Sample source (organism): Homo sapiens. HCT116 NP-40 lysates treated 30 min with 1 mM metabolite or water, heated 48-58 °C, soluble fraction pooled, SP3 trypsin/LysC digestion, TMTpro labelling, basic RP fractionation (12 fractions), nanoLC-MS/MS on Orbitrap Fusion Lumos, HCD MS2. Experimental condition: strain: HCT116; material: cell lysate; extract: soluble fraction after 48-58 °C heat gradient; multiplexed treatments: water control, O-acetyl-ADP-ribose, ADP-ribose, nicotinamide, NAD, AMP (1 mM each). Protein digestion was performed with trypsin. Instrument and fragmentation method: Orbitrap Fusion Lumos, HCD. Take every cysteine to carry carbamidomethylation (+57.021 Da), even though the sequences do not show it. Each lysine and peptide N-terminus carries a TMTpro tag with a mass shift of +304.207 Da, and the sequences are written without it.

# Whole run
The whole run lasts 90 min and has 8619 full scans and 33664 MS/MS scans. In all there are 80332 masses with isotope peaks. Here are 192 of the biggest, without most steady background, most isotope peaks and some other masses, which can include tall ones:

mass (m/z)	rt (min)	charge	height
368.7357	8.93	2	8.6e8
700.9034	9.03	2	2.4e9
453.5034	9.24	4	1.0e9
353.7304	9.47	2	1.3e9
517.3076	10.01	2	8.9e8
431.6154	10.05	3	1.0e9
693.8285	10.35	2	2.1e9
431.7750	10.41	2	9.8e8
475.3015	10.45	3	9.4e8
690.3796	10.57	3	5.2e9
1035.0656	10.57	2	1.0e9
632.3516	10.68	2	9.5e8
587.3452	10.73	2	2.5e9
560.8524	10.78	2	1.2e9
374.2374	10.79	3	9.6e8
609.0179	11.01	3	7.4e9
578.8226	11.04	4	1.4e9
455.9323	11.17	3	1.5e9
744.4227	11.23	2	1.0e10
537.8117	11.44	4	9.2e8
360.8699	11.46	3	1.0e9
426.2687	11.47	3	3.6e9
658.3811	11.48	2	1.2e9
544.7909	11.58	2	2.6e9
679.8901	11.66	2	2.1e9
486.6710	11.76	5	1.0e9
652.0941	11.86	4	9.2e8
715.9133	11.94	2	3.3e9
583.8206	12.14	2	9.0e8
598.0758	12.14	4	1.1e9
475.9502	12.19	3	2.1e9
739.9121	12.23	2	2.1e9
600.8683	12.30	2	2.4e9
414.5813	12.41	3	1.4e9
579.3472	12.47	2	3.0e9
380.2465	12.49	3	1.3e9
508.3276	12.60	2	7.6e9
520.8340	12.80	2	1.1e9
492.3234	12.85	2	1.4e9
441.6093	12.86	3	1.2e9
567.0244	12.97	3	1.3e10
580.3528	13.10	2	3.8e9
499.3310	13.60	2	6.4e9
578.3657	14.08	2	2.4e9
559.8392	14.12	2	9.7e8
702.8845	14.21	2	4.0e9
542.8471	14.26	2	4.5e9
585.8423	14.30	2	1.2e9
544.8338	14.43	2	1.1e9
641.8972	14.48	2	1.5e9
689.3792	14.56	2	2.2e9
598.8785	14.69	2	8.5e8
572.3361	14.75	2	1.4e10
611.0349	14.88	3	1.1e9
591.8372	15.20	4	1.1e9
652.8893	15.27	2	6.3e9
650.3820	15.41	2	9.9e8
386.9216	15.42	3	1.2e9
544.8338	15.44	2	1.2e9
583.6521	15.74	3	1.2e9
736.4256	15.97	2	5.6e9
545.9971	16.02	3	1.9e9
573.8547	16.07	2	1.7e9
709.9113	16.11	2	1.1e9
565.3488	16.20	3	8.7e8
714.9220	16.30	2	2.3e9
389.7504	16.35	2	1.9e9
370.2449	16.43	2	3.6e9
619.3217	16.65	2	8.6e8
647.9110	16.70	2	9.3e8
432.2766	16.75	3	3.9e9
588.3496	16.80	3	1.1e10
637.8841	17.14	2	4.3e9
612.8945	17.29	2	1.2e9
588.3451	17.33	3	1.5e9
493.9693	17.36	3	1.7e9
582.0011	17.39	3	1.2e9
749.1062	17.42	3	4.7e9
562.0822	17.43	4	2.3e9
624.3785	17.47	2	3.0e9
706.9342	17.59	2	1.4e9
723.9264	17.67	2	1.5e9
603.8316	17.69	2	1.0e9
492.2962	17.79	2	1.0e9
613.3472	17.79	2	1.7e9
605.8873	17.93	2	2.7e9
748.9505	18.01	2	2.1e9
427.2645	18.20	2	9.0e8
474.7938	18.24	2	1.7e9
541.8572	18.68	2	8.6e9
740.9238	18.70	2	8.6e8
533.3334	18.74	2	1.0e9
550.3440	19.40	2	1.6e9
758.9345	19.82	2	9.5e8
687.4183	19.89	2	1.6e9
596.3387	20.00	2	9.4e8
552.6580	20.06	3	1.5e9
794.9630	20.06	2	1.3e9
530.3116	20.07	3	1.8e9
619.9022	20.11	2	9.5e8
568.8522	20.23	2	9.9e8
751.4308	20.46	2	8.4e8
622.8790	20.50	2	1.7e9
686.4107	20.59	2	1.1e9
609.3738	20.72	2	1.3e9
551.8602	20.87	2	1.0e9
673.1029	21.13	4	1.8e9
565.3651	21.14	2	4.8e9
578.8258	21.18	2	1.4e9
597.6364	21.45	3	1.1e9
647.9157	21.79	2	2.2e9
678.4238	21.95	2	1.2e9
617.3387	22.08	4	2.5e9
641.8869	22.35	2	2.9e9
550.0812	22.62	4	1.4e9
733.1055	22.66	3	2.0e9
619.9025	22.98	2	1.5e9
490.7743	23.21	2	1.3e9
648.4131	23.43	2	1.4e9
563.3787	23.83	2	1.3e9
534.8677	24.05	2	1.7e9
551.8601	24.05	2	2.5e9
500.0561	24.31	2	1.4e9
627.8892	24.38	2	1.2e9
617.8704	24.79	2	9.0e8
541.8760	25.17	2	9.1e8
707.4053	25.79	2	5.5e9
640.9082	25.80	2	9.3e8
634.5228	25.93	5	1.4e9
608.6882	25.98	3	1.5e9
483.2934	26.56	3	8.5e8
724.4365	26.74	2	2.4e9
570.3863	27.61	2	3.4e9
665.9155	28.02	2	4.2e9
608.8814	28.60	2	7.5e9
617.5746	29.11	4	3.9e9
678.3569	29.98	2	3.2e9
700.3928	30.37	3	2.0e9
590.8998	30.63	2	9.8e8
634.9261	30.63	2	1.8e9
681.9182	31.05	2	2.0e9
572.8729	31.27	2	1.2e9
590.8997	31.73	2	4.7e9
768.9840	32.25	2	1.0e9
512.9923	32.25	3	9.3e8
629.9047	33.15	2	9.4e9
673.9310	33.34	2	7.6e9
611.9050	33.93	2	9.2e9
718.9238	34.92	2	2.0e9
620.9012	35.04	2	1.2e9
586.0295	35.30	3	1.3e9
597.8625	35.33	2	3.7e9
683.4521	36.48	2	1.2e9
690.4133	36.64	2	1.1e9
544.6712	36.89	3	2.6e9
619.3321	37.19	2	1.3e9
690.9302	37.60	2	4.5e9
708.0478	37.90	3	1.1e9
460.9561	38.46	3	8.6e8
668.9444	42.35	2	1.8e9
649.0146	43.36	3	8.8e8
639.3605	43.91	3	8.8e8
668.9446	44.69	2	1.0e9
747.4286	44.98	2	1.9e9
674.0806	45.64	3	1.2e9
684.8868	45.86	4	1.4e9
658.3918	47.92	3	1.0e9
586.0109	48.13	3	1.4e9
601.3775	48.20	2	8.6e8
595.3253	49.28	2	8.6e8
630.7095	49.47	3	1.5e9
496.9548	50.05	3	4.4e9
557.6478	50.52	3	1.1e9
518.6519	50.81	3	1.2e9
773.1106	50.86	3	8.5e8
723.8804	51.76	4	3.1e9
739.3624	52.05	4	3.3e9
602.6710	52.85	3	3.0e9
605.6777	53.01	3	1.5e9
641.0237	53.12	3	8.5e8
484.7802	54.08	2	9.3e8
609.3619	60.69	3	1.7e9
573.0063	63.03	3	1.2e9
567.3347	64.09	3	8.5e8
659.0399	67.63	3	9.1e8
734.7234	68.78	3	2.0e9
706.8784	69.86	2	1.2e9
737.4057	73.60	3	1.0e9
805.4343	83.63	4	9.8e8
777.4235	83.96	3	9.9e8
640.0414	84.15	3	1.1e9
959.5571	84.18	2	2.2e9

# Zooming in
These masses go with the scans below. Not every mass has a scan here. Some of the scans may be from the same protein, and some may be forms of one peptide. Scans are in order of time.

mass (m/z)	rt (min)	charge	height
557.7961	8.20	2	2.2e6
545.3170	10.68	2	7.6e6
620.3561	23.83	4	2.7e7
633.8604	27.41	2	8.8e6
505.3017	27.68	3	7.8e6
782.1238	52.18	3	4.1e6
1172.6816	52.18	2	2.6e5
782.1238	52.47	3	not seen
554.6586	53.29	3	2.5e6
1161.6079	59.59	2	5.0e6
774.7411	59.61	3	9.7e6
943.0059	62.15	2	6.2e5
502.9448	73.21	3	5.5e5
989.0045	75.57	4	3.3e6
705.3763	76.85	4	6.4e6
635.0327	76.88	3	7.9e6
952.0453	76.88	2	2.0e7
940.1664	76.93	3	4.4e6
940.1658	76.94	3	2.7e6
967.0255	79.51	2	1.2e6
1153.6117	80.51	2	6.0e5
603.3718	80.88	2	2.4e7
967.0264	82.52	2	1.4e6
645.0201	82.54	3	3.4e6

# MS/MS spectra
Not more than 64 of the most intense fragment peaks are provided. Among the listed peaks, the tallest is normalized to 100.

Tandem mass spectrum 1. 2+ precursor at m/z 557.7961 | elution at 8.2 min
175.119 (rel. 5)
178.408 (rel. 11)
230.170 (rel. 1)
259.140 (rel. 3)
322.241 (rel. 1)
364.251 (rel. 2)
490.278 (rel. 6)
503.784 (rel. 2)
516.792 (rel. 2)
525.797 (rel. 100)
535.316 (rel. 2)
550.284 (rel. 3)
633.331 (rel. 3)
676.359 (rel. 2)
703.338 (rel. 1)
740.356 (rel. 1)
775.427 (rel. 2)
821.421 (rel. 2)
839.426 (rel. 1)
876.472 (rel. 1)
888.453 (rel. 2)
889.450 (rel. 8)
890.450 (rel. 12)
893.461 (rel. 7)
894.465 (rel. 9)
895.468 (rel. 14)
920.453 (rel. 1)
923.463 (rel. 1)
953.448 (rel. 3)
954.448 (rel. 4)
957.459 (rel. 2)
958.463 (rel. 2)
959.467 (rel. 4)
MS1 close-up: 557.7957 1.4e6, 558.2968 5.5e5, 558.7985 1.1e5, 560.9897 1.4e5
Likeliest peptide: SM[Oxidation]NSVTR
Assignment confidence: probable, 90%
Peak labels: {"y1": 175.119, "y2-NH3": 259.140, "a1": 364.251, "p-CH4SO++": 525.797, "b4-CH4SO": 676.359, "b4": 740.356, "b5-CH4SO": 775.427, "b5-H2O": 821.421, "b5": 839.426, "b6-CH4SO": 876.472, "b6-NH3": 923.463}

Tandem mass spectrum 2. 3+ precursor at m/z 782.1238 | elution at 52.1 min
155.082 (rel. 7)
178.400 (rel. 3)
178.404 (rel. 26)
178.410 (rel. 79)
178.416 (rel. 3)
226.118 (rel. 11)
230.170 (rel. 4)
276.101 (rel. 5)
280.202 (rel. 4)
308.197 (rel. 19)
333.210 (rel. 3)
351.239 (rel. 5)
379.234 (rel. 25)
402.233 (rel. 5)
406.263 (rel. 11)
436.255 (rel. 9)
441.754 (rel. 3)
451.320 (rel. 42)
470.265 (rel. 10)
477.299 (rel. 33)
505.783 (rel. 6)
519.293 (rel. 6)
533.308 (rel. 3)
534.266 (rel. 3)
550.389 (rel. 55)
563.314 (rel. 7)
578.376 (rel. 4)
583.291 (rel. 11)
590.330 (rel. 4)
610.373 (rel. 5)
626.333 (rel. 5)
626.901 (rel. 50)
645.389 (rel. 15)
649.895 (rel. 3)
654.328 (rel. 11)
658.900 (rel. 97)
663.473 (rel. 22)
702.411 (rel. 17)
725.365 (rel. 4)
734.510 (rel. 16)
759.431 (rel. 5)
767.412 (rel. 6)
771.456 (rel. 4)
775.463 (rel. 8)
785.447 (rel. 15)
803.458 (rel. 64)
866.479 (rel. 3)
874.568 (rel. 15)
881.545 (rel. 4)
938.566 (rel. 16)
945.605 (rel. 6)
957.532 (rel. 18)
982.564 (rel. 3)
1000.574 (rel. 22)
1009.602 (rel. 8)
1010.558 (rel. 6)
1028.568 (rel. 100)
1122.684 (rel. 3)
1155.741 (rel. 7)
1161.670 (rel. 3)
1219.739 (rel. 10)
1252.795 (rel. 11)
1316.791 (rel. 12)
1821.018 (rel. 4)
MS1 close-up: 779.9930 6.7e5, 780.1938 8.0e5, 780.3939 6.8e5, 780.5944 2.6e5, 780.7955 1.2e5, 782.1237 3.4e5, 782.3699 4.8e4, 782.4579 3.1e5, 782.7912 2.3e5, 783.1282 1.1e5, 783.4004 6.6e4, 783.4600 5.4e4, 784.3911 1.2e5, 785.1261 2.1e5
Likeliest peptide: TAPAGTPGAPPLAGM[Oxidation]AIVK
Assignment confidence: secure, 99%
Peak labels: {"PG internal": 155.082, "PAG internal": 226.118, "AGM[Oxidation] internal": 276.101, "PPL internal": 308.197, "APPL internal": 379.234, "b1": 406.263, "PPLAG internal": 436.255, "y1": 451.320, "b2": 477.299, "PGAPPL internal": 533.308, "y2": 550.389, "y9-CH4SO++": 578.376, "PPLAGM[Oxidation] internal": 583.291, "y9++": 610.373, "y10-CH4SO++": 626.901, "b4": 645.389, "y10++": 658.900, "y3": 663.473, "b5": 702.411, "y4": 734.510, "y13++": 771.456, "a6": 775.463, "b6-H2O": 785.447, "b6": 803.458, "y6-CH4SO": 874.568, "y5": 881.545, "y6": 938.566, "y7-CH4SO": 945.605, "b8": 957.532, "a9": 1000.574, "y7": 1009.602, "b9-H2O": 1010.558, "b9": 1028.568, "y8": 1122.684, "y9-CH4SO": 1155.741, "y9": 1219.739, "y10-CH4SO": 1252.795, "y10": 1316.791}

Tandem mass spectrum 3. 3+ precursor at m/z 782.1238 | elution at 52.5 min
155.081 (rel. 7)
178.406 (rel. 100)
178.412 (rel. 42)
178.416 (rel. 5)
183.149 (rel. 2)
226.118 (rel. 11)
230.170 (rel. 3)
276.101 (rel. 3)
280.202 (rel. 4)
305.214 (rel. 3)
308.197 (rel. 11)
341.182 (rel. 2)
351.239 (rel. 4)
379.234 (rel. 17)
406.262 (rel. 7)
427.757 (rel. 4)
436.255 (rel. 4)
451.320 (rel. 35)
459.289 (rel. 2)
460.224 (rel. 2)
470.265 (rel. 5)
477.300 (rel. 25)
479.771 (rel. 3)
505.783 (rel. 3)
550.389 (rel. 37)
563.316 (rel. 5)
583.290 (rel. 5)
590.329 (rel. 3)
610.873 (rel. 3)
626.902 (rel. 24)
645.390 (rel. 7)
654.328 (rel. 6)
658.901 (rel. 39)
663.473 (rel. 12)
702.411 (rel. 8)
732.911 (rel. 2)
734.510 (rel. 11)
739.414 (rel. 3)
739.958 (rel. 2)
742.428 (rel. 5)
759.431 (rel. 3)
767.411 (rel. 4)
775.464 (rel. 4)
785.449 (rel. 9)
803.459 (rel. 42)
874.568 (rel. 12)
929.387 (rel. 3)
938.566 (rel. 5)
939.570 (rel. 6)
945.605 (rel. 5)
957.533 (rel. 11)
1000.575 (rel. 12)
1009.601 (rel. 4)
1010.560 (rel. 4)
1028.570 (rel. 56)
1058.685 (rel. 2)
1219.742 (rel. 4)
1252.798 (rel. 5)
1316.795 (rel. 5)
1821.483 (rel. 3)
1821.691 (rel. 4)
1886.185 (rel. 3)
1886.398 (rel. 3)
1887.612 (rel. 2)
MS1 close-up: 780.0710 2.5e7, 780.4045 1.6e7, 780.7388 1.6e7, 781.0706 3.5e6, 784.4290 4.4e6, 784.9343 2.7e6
The same precursor as scan 2 and at about the same time. Recurring here: that scan's y2, y3, y4, y6, y7, y9, y10 and y10++.
Likeliest peptide: TAPAGTPGAPPLAGM[Oxidation]AIVK
Assignment confidence: secure, 99%
Peak labels: {"PG internal": 155.081, "PAG internal": 226.118, "AGM[Oxidation] internal": 276.101, "tag ion": 305.214, "PPL internal": 308.197, "APPL internal": 379.234, "b1": 406.262, "PPLAG internal": 436.255, "y1": 451.320, "b2-H2O": 459.289, "b2": 477.300, "y2": 550.389, "PPLAGM[Oxidation] internal": 583.290, "y10-CH4SO++": 626.902, "b4": 645.390, "y10++": 658.901, "y3": 663.473, "b5": 702.411, "y4": 734.510, "a6": 775.464, "b6-H2O": 785.449, "b6": 803.459, "y6-CH4SO": 874.568, "y6": 938.566, "y7-CH4SO": 945.605, "b8": 957.533, "a9": 1000.575, "y7": 1009.601, "b9-H2O": 1010.560, "b9": 1028.570, "y8-CH4SO": 1058.685, "y9": 1219.742, "y10-CH4SO": 1252.798, "y10": 1316.795}

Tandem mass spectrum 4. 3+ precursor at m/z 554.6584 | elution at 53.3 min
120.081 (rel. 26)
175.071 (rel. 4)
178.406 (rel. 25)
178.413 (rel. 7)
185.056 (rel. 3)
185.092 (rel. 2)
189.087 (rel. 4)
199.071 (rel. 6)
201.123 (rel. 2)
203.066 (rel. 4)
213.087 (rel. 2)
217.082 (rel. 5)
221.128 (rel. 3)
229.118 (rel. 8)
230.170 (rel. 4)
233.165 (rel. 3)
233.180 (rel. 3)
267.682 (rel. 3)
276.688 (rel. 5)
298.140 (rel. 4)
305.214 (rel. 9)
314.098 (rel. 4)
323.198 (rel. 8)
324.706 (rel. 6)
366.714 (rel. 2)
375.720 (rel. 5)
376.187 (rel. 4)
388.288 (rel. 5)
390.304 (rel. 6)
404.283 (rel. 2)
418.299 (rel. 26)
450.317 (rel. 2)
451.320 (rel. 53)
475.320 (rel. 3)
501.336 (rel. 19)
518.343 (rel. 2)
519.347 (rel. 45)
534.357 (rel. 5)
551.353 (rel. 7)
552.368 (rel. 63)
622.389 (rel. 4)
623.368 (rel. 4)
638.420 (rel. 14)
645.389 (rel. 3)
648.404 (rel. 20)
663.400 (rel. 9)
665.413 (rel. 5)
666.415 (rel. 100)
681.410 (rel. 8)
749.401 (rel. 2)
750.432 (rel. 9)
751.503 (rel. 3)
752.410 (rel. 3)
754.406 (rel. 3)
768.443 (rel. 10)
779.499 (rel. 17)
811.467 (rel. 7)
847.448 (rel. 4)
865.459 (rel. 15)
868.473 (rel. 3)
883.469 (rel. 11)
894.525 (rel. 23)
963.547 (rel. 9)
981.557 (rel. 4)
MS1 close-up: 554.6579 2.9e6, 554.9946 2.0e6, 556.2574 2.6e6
Likeliest peptide: ITFIDSETK
Assignment confidence: secure, 99%
Peak labels: {"imm(F)": 120.081, "DS-CO internal": 175.071, "DS-H2O internal": 185.056, "SE-CO internal": 189.087, "SE-H2O internal": 199.071, "ID-CO internal": 201.123, "DS internal": 203.066, "SE internal": 217.082, "ID internal": 229.118, "y2-H2O++": 267.682, "y2++": 276.688, "tag ion": 305.214, "y4-H2O++": 375.720, "FID internal": 376.187, "a1": 390.304, "b1": 418.299, "y1": 451.320, "b2-H2O": 501.336, "b2": 519.347, "y2-H2O": 534.357, "y2": 552.368, "a3": 638.420, "b3-H2O": 648.404, "y3-H2O": 663.400, "b3": 666.415, "y3": 681.410, "y4-H2O": 750.432, "a4": 751.503, "y4": 768.443, "b4": 779.499, "y5-H2O": 865.459, "y5": 883.469, "b5": 894.525, "b6-H2O": 963.547, "b6": 981.557}

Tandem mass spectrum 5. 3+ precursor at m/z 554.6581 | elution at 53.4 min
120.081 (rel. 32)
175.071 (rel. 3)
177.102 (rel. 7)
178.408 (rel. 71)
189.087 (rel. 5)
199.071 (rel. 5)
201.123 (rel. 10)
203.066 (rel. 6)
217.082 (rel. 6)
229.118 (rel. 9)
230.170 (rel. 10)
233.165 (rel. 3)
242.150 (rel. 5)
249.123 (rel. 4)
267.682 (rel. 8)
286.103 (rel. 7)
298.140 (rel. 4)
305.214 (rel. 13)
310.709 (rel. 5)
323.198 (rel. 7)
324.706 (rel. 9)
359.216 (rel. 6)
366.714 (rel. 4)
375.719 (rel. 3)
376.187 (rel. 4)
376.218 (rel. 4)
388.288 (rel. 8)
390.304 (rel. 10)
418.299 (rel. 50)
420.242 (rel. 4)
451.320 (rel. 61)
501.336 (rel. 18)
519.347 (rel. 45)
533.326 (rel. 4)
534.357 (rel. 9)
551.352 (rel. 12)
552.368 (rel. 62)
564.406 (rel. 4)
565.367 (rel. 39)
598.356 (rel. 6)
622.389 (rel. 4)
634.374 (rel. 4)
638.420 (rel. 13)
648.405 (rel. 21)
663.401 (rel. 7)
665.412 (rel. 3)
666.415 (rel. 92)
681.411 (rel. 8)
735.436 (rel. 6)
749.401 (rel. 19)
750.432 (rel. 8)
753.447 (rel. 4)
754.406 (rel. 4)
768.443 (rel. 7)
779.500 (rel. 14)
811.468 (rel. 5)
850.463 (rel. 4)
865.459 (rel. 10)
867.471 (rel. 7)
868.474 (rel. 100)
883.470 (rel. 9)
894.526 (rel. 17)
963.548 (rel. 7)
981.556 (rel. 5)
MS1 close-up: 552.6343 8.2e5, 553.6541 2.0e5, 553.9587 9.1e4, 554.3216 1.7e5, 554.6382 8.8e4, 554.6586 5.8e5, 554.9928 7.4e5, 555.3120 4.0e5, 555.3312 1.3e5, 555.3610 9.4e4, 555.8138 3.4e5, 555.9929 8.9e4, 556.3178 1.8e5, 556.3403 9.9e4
Same precursor as scan 4 and at about the same time. The peaks in common include that scan's b4, b5, b6, y1, y2, y3, y4 and y5.
Likeliest peptide: ITFIDSETK
Assignment confidence: secure, 99%
Peak labels: {"imm(F)": 120.081, "DS-CO internal": 175.071, "SE-CO internal": 189.087, "SE-H2O internal": 199.071, "ID-CO internal": 201.123, "DS internal": 203.066, "SE internal": 217.082, "ID internal": 229.118, "TF internal": 249.123, "y2-H2O++": 267.682, "tag ion": 305.214, "y4-H2O++": 375.719, "FID internal": 376.187, "a1": 390.304, "b1": 418.299, "y1": 451.320, "b2-H2O": 501.336, "b2": 519.347, "y2-H2O": 534.357, "y2": 552.368, "a3": 638.420, "b3-H2O": 648.405, "y3-H2O": 663.401, "b3": 666.415, "y3": 681.411, "y4-H2O": 750.432, "y4": 768.443, "b4": 779.500, "y5-H2O": 865.459, "y5": 883.470, "b5": 894.526, "b6-H2O": 963.548, "b6": 981.556}

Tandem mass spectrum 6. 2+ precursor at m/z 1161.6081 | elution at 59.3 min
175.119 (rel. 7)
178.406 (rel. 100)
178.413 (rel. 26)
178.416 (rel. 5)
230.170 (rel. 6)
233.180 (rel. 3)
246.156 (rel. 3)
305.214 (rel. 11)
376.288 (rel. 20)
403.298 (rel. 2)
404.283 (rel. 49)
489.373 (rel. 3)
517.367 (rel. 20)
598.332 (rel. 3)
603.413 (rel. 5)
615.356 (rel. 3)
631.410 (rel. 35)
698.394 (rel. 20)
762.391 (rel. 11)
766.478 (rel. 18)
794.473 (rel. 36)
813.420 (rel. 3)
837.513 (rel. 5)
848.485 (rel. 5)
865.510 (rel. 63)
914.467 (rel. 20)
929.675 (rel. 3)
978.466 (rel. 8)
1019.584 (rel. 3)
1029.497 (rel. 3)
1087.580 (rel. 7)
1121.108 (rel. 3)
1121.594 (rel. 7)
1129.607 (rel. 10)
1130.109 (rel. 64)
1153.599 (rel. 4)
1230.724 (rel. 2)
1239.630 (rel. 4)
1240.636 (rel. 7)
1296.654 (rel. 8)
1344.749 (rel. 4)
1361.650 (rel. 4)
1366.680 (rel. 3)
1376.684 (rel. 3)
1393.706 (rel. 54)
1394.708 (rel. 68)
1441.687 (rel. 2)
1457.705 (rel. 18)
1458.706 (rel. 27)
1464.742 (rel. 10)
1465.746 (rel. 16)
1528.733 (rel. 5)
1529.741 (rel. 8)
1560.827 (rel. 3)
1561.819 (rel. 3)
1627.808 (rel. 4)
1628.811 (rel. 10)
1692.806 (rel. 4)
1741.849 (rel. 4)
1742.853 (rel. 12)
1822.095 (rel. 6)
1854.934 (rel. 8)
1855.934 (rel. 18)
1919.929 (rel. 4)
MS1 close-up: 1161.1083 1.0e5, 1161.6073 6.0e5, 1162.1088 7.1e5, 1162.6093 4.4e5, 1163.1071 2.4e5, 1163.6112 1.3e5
Likeliest peptide: VLNYAPGPLDTDM[Oxidation]QQLAR
Assignment confidence: secure, 99%
Peak labels: {"y1": 175.119, "y2": 246.156, "tag ion": 305.214, "a1": 376.288, "b1": 404.283, "a2": 489.373, "b2": 517.367, "y5-NH3": 598.332, "a3": 603.413, "y5": 615.356, "b3": 631.410, "y6-CH4SO": 698.394, "y6": 762.391, "a4": 766.478, "b4": 794.473, "y7-CH4SO": 813.420, "a5": 837.513, "b5-NH3": 848.485, "b5": 865.510, "y8-CH4SO": 914.467, "y8": 978.466, "b7": 1019.584, "y9-CH4SO": 1029.497, "p-CH4SO++": 1129.607, "y11-CH4SO": 1239.630, "y12-CH4SO": 1296.654, "b10": 1344.749, "y13-CH4SO": 1393.706, "y13-CH4SO isotope": 1394.708, "y13": 1457.705, "y13 isotope": 1458.706, "y14-CH4SO": 1464.742, "y14-CH4SO isotope": 1465.746, "y14": 1528.733, "y14 isotope": 1529.741, "b12": 1560.827, "b12 isotope": 1561.819, "y15-CH4SO": 1627.808, "y16-CH4SO": 1741.849, "y17-CH4SO": 1854.934}

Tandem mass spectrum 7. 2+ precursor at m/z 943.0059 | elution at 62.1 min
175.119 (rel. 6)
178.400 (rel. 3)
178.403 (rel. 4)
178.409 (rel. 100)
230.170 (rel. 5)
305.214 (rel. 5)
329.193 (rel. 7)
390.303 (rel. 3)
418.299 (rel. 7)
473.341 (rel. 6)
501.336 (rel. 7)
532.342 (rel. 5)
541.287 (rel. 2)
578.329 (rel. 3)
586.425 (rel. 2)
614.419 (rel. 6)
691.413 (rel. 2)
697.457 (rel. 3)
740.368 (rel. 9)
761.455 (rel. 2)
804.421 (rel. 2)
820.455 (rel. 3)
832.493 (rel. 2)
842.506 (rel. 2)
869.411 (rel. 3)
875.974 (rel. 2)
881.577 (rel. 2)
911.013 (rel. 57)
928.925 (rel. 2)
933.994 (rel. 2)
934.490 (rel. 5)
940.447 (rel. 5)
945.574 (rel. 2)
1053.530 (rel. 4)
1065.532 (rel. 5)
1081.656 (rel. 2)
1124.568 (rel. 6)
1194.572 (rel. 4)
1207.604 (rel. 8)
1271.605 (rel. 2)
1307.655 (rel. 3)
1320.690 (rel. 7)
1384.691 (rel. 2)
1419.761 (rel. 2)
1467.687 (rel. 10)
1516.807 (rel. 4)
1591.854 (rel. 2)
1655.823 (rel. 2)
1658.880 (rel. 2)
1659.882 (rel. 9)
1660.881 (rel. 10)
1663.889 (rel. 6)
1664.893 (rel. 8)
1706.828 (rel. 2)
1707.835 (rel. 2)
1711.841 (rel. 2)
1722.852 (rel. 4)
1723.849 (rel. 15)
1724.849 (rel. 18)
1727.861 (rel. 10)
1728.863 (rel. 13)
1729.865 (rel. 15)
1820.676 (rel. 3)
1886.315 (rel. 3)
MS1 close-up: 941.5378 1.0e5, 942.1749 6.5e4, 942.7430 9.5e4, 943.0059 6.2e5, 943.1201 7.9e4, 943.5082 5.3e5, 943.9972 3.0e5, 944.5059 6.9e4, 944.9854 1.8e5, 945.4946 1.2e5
Likeliest peptide: PVLM[Oxidation]ALAEGPGAEGPR
Assignment confidence: probable, 90%
Peak labels: {"y1": 175.119, "tag ion": 305.214, "y3": 329.193, "a2": 473.341, "b2": 501.336, "a3": 586.425, "b3": 614.419, "b4-CH4SO": 697.457, "y8": 740.368, "b4": 761.455, "b5": 832.493, "y9": 869.411, "b6-CH4SO": 881.577, "p-CH4SO++": 911.013, "p-NH3++": 934.490, "y10": 940.447, "b6": 945.574, "y11": 1053.530, "b8-CH4SO": 1081.656, "y12": 1124.568, "y13-CH4SO": 1207.604, "y13": 1271.605, "y14-CH4SO": 1320.690, "y14": 1384.691, "y15-CH4SO": 1419.761}

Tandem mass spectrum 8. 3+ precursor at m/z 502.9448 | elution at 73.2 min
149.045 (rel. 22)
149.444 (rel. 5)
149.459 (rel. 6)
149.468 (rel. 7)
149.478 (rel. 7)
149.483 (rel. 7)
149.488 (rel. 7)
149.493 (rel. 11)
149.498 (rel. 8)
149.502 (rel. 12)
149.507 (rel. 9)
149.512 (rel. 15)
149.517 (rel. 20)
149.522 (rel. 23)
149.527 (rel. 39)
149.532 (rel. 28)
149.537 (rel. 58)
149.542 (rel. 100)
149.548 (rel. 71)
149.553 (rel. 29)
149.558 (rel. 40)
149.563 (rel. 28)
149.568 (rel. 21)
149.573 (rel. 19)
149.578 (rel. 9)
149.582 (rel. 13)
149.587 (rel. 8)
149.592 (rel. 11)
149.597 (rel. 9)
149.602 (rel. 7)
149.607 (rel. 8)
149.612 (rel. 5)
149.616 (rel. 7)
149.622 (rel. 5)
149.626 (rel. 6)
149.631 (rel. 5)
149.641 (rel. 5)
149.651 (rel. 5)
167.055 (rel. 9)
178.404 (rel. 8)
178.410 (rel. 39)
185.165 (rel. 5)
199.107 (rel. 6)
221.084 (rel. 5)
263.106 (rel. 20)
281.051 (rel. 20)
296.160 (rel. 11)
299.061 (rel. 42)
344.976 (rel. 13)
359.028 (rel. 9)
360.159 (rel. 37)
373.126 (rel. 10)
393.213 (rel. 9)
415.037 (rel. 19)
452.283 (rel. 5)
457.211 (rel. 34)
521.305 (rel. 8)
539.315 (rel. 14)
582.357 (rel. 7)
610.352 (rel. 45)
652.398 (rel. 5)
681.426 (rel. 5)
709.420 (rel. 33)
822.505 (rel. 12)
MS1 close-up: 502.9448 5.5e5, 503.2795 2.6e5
Likeliest peptide: FSAVLVEPPPM[Oxidation]
Assignment confidence: probable, 95%
Peak labels: {"y2-CH4SO": 199.107, "y2": 263.106, "y3-CH4SO": 296.160, "y3": 360.159, "y4-CH4SO": 393.213, "b1": 452.283, "y4": 457.211, "b2-H2O": 521.305, "b2": 539.315, "a3": 582.357, "b3": 610.352, "a4": 681.426, "b4": 709.420, "b5": 822.505}

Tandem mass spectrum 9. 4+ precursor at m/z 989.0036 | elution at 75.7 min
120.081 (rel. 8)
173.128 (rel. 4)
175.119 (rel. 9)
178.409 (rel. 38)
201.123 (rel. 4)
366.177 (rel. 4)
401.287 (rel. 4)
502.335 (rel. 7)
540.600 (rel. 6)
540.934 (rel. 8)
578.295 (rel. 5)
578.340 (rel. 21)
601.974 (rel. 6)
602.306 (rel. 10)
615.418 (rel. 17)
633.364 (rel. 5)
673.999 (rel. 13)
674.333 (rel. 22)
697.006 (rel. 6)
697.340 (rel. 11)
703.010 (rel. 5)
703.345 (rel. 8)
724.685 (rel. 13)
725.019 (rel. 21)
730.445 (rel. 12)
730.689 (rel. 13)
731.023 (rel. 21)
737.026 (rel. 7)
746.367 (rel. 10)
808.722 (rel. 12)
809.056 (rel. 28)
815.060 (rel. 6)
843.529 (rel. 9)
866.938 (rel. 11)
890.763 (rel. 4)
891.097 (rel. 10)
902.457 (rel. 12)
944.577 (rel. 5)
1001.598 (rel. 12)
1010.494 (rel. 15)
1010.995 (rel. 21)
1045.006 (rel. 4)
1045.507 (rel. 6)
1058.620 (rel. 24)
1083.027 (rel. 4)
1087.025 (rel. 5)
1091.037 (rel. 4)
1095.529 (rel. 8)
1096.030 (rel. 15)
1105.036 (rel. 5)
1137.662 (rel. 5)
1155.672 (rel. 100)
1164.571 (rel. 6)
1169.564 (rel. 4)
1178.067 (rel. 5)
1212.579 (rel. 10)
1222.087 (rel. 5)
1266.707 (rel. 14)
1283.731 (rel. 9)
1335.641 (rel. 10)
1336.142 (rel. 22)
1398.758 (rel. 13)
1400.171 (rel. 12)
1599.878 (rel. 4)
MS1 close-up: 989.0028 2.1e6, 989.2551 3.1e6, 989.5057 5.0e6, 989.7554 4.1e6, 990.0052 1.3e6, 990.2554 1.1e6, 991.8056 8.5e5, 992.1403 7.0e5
Likeliest peptide: CHEPCRPLHQLATDSTFSLDQPGGTLDLTLIR
Assignment confidence: secure, 99%
Peak labels: {"imm(F)": 120.081, "SL-CO internal": 173.128, "y1": 175.119, "SL internal": 201.123, "b3++": 366.177, "y3": 401.287, "y4": 502.335, "b10+++": 540.600, "b10+++ isotope": 540.934, "b11+++": 578.295, "y11++": 578.340, "b12+++": 601.974, "b2": 602.306, "y5": 615.418, "y12-H2O++": 633.364, "b14+++": 673.999, "b14+++ isotope": 674.333, "b15+++": 703.010, "a3": 703.345, "y6": 730.445, "b9++": 746.367, "y7": 843.529, "b11++": 866.938, "b20+++": 890.763, "b20+++ isotope": 891.097, "b12++": 902.457, "y8": 944.577, "y9": 1001.598, "b14++": 1010.494, "b14++ isotope": 1010.995, "b15-H2O++": 1045.006, "b15-H2O++ isotope": 1045.507, "y10": 1058.620, "b16-H2O++": 1095.529, "b16-NH3++": 1096.030, "y11-H2O": 1137.662, "y11": 1155.672, "b17-NH3++": 1169.564, "b17++": 1178.067, "b18-H2O++": 1212.579, "y12-NH3": 1266.707, "y12": 1283.731, "b20++": 1335.641, "b20++ isotope": 1336.142, "y13": 1398.758}

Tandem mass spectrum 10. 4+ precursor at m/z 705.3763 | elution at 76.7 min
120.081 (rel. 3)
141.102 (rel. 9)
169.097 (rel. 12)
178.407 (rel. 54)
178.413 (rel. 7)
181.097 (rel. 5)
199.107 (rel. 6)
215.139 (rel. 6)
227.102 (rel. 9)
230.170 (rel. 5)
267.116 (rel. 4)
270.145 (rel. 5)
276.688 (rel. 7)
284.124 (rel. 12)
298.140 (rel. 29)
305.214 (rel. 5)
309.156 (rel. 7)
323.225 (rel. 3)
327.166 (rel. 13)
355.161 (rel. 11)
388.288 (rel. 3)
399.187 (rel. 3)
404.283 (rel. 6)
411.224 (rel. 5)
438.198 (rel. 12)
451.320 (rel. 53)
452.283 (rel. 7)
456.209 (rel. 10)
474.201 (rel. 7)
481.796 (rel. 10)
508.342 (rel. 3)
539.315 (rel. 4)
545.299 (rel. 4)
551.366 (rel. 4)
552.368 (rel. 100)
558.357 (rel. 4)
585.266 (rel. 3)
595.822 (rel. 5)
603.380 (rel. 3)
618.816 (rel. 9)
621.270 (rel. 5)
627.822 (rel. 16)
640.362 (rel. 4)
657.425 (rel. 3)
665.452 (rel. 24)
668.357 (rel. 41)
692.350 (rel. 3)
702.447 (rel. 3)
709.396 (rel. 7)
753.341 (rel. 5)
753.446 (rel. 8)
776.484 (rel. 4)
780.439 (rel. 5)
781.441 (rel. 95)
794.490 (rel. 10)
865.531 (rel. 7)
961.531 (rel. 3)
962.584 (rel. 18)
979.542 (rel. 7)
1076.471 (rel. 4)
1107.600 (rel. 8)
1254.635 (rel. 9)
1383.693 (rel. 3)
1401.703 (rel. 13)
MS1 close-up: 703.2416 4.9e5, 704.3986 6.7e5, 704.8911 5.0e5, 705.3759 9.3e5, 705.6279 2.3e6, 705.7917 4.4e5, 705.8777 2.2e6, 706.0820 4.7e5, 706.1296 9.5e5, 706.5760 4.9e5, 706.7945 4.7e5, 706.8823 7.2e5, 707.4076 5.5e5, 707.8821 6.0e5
Likeliest peptide: FSELPTQM[Oxidation]FPEGATPAEITK
Assignment confidence: secure, 99%
Peak labels: {"imm(F)": 120.081, "PA-CO internal": 141.102, "PA internal": 169.097, "PT-H2O internal": 181.097, "PT internal": 199.107, "IT internal": 215.139, "PE internal": 227.102, "ATP internal": 270.145, "y2++": 276.688, "PEG internal": 284.124, "PAE internal": 298.140, "tag ion": 305.214, "PTQ-H2O internal": 309.156, "PTQ internal": 327.166, "PEGA internal": 355.161, "TPAE internal": 399.187, "PAEI internal": 411.224, "y1": 451.320, "b1": 452.283, "PEGAT internal": 456.209, "PTQM[Oxidation] internal": 474.201, "y6++": 481.796, "b2": 539.315, "y2": 552.368, "PTQM[Oxidation]F internal": 621.270, "a3": 640.362, "y3": 665.452, "b3": 668.357, "y11++": 709.396, "a4": 753.446, "y4-H2O": 776.484, "b4": 781.441, "y4": 794.490, "y5": 865.531, "b6-H2O": 961.531, "y6": 962.584, "b6": 979.542, "b7": 1107.600, "b8": 1254.635, "b9-H2O": 1383.693, "b9": 1401.703}

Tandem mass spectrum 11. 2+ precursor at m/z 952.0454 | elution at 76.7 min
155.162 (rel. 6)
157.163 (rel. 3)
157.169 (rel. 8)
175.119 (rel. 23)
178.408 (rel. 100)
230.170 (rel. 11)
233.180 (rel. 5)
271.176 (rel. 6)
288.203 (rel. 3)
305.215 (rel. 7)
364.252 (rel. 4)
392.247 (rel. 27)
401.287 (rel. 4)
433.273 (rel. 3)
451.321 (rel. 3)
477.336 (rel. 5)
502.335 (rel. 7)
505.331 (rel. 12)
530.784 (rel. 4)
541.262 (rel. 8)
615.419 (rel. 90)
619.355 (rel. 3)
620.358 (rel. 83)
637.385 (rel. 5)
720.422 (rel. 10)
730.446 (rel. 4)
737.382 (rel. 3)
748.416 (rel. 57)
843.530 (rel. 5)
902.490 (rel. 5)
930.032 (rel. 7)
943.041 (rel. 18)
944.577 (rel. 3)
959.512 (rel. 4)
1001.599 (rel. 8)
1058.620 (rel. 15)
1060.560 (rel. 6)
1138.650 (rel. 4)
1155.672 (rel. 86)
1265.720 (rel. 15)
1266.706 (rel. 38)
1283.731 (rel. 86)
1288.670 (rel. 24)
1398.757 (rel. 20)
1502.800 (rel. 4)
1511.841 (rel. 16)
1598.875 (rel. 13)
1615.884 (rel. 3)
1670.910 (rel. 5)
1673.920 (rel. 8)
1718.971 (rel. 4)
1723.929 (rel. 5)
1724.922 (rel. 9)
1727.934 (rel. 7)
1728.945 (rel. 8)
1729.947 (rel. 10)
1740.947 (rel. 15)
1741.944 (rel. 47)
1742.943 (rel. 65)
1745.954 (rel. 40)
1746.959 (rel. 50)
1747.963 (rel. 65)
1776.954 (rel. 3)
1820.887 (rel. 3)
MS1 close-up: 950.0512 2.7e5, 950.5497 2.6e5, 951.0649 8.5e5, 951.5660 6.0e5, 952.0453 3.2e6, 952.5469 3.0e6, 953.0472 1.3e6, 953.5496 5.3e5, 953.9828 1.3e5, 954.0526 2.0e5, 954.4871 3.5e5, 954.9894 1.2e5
Relative to scan 9, this peptide measures about 2049.91 Da lighter. The peaks in common include scan 9's y6, y7, y8, y9, y10, y11, y12 and y13.
Likeliest peptide: SLDQPGGTLDLTLIR
Assignment confidence: secure, 99%
Peak labels: {"y1": 175.119, "y2-NH3": 271.176, "y2": 288.203, "tag ion": 305.215, "a1": 364.252, "b1": 392.247, "y3": 401.287, "a2": 477.336, "y4": 502.335, "b2": 505.331, "PGGTLD internal": 541.262, "y5": 615.419, "b3": 620.358, "a4": 720.422, "y6": 730.446, "b4": 748.416, "y7": 843.530, "b6": 902.490, "p-H2O++": 943.041, "y8": 944.577, "b7": 959.512, "y9": 1001.599, "y10": 1058.620, "b8": 1060.560, "y11-NH3": 1138.650, "y11": 1155.672, "y12-H2O": 1265.720, "y12-NH3": 1266.706, "y12": 1283.731, "b10": 1288.670, "y13": 1398.757, "b12": 1502.800, "y14": 1511.841, "b13": 1615.884}

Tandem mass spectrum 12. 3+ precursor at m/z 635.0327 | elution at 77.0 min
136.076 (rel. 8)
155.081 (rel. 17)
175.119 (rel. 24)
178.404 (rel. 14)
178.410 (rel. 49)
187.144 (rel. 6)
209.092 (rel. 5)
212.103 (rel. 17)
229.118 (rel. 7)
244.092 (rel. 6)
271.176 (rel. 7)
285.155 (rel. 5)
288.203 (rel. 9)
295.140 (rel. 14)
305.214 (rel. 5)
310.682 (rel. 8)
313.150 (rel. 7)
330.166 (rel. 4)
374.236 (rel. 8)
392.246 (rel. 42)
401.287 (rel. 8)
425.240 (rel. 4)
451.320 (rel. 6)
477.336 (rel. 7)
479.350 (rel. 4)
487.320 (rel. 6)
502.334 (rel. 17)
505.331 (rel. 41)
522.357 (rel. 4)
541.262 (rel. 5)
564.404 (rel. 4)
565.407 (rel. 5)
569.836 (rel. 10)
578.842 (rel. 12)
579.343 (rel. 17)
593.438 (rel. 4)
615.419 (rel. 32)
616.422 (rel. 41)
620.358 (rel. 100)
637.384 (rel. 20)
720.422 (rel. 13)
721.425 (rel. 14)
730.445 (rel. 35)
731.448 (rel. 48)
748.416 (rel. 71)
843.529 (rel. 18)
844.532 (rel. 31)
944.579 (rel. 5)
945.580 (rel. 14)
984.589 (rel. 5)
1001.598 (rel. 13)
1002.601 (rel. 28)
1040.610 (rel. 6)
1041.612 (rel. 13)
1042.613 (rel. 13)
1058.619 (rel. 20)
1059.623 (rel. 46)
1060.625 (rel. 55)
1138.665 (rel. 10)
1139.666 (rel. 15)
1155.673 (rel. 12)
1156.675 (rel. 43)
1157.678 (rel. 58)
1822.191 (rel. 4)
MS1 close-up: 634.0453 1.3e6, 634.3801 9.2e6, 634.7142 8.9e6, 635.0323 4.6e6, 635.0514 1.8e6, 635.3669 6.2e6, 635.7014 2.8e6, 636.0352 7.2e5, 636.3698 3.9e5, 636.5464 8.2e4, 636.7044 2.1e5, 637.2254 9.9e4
The same neutral mass as scan 11, in a different charge state and at about the same time. Shared peaks include scan 11's y4, y5, y6, y7, y8, y9, y10 and y11.
Likeliest peptide: SLDQPGGTLDLTLIR
Assignment confidence: secure, 99%
Peak labels: {"PG internal": 155.081, "y1": 175.119, "PGG internal": 212.103, "LD internal": 229.118, "DQ internal": 244.092, "y2-NH3": 271.176, "y2": 288.203, "tag ion": 305.214, "PGGT internal": 313.150, "TLD internal": 330.166, "b1": 392.246, "y3": 401.287, "a2": 477.336, "b2-H2O": 487.320, "y4": 502.334, "b2": 505.331, "PGGTLD internal": 541.262, "y5": 615.419, "b3": 620.358, "a4": 720.422, "y6": 730.445, "b4": 748.416, "y7": 843.529, "y8": 944.579, "y9": 1001.598, "y10-H2O": 1040.610, "y10": 1058.619, "y11": 1155.673}

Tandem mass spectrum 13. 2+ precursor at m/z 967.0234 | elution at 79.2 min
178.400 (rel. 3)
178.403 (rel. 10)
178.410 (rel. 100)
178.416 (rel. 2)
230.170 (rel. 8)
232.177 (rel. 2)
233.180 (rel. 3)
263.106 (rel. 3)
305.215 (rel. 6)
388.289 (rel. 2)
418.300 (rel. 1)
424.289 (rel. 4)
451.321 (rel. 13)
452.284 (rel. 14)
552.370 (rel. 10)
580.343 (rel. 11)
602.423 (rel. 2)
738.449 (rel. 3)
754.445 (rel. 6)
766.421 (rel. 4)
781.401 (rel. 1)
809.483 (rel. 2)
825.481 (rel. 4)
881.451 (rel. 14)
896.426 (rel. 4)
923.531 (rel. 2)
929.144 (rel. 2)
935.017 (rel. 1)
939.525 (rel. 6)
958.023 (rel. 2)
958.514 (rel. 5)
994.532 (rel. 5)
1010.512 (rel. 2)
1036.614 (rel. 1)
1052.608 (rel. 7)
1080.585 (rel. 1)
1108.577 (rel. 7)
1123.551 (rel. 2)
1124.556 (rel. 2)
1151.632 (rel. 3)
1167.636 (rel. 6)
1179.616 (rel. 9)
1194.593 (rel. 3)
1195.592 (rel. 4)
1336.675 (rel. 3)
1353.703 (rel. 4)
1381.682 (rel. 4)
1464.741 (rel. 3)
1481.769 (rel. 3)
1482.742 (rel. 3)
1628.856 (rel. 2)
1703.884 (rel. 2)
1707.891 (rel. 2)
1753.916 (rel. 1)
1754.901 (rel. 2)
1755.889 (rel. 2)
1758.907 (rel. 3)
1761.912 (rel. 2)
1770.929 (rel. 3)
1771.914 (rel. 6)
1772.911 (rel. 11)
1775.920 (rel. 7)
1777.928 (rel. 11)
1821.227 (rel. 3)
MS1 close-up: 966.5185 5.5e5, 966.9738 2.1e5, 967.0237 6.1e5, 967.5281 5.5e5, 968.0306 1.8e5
Likeliest peptide: FQWDLNAW[Oxidation]TK
Assignment confidence: favoured, 75%
Peak labels: {"tag ion": 305.215, "a1": 424.289, "y1": 451.321, "b1": 452.284, "y2": 552.370, "b2": 580.343, "y3": 754.445, "b3": 766.421, "y4": 825.481, "b4": 881.451, "y5": 939.525, "p-H2O++": 958.023, "p-NH3++": 958.514, "b5": 994.532, "y6": 1052.608, "a6": 1080.585, "b6": 1108.577, "y7": 1167.636, "b7": 1179.616, "a8": 1353.703, "b8": 1381.682, "y9": 1481.769, "b9": 1482.742}

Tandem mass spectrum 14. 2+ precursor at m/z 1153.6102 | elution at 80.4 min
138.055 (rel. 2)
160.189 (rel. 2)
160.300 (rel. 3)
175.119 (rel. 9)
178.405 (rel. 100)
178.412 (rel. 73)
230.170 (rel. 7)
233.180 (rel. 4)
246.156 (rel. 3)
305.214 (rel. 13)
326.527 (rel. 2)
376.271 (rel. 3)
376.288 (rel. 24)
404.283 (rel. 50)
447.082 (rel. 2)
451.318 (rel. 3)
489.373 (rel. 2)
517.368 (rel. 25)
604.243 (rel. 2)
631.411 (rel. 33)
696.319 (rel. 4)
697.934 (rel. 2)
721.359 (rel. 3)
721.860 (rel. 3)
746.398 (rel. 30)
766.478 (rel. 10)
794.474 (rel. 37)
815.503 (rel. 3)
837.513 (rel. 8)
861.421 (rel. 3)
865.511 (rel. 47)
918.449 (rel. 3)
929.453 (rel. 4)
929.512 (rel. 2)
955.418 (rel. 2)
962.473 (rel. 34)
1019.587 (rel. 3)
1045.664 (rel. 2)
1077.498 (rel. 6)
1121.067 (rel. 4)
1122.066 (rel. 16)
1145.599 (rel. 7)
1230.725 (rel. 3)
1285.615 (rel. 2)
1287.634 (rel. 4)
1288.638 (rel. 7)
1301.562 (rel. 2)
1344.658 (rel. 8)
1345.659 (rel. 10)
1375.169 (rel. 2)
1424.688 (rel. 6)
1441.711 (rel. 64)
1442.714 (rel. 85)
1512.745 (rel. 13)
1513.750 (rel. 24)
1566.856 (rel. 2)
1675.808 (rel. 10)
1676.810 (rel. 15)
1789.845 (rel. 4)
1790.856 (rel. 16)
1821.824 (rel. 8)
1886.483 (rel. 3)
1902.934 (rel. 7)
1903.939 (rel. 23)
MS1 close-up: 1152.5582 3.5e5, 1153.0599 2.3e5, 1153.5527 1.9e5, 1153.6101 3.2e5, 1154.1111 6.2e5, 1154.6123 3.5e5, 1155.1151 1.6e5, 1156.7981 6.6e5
Relative to scan 6, this peptide measures about 16.00 Da lighter. The peaks in common include that scan's b1, b2, b3, b4, b5, b7, y1 and y2. Moved by the same mass: scan 6's y6 to 746.398, y8 to 962.473, y13 to 1441.711, y14 to 1512.745.
Likeliest peptide: VLNYAPGPLDTDMQQLAR
Assignment confidence: secure, 99%
Peak labels: {"y1": 175.119, "y2": 246.156, "tag ion": 305.214, "a1": 376.288, "b1": 404.283, "a2": 489.373, "b2": 517.368, "b3": 631.411, "y13++": 721.359, "y13++ isotope": 721.860, "y6": 746.398, "a4": 766.478, "b4": 794.474, "a5": 837.513, "y7": 861.421, "b5": 865.511, "y8": 962.473, "b7": 1019.587, "y9": 1077.498, "y11": 1287.634, "y12": 1344.658, "y12 isotope": 1345.659, "y13-NH3": 1424.688, "y13": 1441.711, "y13 isotope": 1442.714, "y14": 1512.745, "y14 isotope": 1513.750, "y15": 1675.808, "y15 isotope": 1676.810, "y16": 1789.845, "y17": 1902.934}

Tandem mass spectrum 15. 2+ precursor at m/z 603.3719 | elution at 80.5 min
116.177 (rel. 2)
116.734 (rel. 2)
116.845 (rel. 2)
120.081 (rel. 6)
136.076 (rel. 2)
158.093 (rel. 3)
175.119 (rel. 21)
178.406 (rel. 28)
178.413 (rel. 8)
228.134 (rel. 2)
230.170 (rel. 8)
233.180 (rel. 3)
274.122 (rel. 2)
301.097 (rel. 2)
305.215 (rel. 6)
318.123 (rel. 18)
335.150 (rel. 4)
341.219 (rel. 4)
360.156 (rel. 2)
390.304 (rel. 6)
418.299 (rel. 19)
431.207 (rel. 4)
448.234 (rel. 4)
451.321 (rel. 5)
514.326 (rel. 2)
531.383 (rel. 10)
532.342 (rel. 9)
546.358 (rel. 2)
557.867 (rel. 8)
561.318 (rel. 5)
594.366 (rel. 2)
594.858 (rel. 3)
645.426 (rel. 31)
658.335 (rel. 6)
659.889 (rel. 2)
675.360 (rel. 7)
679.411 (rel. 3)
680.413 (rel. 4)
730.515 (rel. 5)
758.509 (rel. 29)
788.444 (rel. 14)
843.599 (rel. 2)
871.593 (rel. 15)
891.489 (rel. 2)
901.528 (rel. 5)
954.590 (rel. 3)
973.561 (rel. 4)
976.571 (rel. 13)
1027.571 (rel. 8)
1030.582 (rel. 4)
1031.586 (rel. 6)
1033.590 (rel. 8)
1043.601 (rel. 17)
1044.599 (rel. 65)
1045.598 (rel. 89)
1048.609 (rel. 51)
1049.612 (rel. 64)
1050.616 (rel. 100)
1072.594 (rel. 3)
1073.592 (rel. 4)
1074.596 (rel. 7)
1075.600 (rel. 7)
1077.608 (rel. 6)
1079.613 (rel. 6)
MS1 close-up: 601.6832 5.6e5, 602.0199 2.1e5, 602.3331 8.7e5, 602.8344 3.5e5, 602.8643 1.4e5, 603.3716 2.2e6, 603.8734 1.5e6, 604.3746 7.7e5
Likeliest peptide: LLNLLCR
Assignment confidence: secure, 99%
Peak labels: {"y1-NH3": 158.093, "y1": 175.119, "tag ion": 305.215, "y2-NH3": 318.123, "y2": 335.150, "LNL internal": 341.219, "a1": 390.304, "b1": 418.299, "y3-NH3": 431.207, "y3": 448.234, "b2": 531.383, "y4": 561.318, "p-H2O++": 594.366, "p-NH3++": 594.858, "b3": 645.426, "y5-NH3": 658.335, "y5": 675.360, "a4": 730.515, "b4": 758.509, "y6": 788.444, "a5": 843.599, "b5": 871.593}

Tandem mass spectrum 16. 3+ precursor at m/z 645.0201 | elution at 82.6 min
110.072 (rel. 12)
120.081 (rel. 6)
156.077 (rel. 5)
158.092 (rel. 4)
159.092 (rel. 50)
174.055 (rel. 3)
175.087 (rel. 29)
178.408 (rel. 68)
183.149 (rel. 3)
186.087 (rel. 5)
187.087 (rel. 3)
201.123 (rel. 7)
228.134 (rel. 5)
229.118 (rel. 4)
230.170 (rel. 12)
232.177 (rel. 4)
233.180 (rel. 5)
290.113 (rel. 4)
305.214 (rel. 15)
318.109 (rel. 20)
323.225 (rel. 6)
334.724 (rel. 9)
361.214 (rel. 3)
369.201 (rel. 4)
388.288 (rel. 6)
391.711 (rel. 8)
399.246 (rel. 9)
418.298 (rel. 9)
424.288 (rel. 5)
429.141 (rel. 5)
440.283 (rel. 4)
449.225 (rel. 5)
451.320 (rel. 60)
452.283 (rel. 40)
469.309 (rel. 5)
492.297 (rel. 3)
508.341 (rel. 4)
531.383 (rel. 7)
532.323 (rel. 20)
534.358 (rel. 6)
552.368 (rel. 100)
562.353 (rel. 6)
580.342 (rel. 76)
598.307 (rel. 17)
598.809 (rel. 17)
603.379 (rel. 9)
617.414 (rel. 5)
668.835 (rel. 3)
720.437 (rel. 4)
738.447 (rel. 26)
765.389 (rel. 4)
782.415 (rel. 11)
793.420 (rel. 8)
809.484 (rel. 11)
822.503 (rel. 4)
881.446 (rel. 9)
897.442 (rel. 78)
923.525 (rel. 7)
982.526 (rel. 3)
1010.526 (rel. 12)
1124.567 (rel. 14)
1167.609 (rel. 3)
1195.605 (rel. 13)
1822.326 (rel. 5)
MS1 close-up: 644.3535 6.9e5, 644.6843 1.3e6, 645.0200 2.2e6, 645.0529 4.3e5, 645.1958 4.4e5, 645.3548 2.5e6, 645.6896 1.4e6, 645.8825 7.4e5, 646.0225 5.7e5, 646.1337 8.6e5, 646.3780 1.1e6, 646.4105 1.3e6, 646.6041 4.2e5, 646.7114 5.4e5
Likeliest peptide: FQW[Oxidation]DLNAWTK
Assignment confidence: probable, 90%
Peak labels: {"imm(F)": 120.081, "NA-CO internal": 158.092, "imm(W)": 159.092, "NA internal": 186.087, "DL-CO internal": 201.123, "LN internal": 228.134, "DL internal": 229.118, "W[Oxidation]D-CO internal": 290.113, "tag ion": 305.214, "W[Oxidation]D internal": 318.109, "y3-NH3++": 361.214, "a1": 424.288, "y1": 451.320, "b1": 452.283, "y2-H2O": 534.358, "y2": 552.368, "b2": 580.342, "y3-H2O": 720.437, "y3": 738.447, "b3-NH3": 765.389, "b3": 782.415, "y4": 809.484, "b4": 897.442, "y5": 923.525, "a5": 982.526, "b5": 1010.526, "b6": 1124.567, "a7": 1167.609, "b7": 1195.605}

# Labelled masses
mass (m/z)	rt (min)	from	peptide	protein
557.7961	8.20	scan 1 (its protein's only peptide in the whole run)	SM[Oxidation]NSVTR	SKA1 (rests on one peptide)
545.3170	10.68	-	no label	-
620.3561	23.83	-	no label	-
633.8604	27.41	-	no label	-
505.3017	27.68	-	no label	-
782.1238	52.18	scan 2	TAPAGTPGAPPLAGM[Oxidation]AIVK	TRIM28
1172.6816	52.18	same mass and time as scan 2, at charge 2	TAPAGTPGAPPLAGM[Oxidation]AIVK	TRIM28
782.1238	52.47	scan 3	TAPAGTPGAPPLAGM[Oxidation]AIVK	TRIM28
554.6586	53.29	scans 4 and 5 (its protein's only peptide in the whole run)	ITFIDSETK	STK35 (rests on one peptide)
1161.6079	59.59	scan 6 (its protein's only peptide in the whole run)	VLNYAPGPLDTDM[Oxidation]QQLAR	SPR (rests on one peptide)
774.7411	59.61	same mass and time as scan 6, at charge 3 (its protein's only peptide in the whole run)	VLNYAPGPLDTDM[Oxidation]QQLAR	SPR (rests on one peptide)
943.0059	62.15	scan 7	PVLM[Oxidation]ALAEGPGAEGPR	TRIM28
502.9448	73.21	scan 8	FSAVLVEPPPM[Oxidation]	TRIM28
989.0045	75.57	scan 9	CHEPCRPLHQLATDSTFSLDQPGGTLDLTLIR	TRIM28
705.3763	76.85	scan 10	FSELPTQM[Oxidation]FPEGATPAEITK	AAR2
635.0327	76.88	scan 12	SLDQPGGTLDLTLIR	TRIM28
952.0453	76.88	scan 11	SLDQPGGTLDLTLIR	TRIM28
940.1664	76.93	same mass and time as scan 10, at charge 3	FSELPTQM[Oxidation]FPEGATPAEITK	AAR2
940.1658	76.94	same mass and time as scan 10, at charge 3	FSELPTQM[Oxidation]FPEGATPAEITK	AAR2
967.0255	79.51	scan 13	FQWDLNAW[Oxidation]TK (uncertain)	TRIM28, if the peptide is right
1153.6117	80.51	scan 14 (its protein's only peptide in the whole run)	VLNYAPGPLDTDMQQLAR	SPR (rests on one peptide)
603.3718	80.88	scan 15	LLNLLCR	AAR2
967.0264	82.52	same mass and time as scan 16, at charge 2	FQW[Oxidation]DLNAWTK	TRIM28
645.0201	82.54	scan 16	FQW[Oxidation]DLNAWTK	TRIM28

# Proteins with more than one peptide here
- Scans 2, 3, 7, 8, 9, 11, 12 and 16: 6 peptides of Transcription intermediary factor 1-beta (TRIM28, Q13263). These scans cover residues 391-400, 536-554, 576-591, 713-744 and 805-815 of its 835 residues. Scan 13 may belong here too.
- Scans 10 and 15: 2 peptides of Protein AAR2 homolog (AAR2, Q9Y312). These scans cover residues 208-227 and 277-283 of its 384 residues.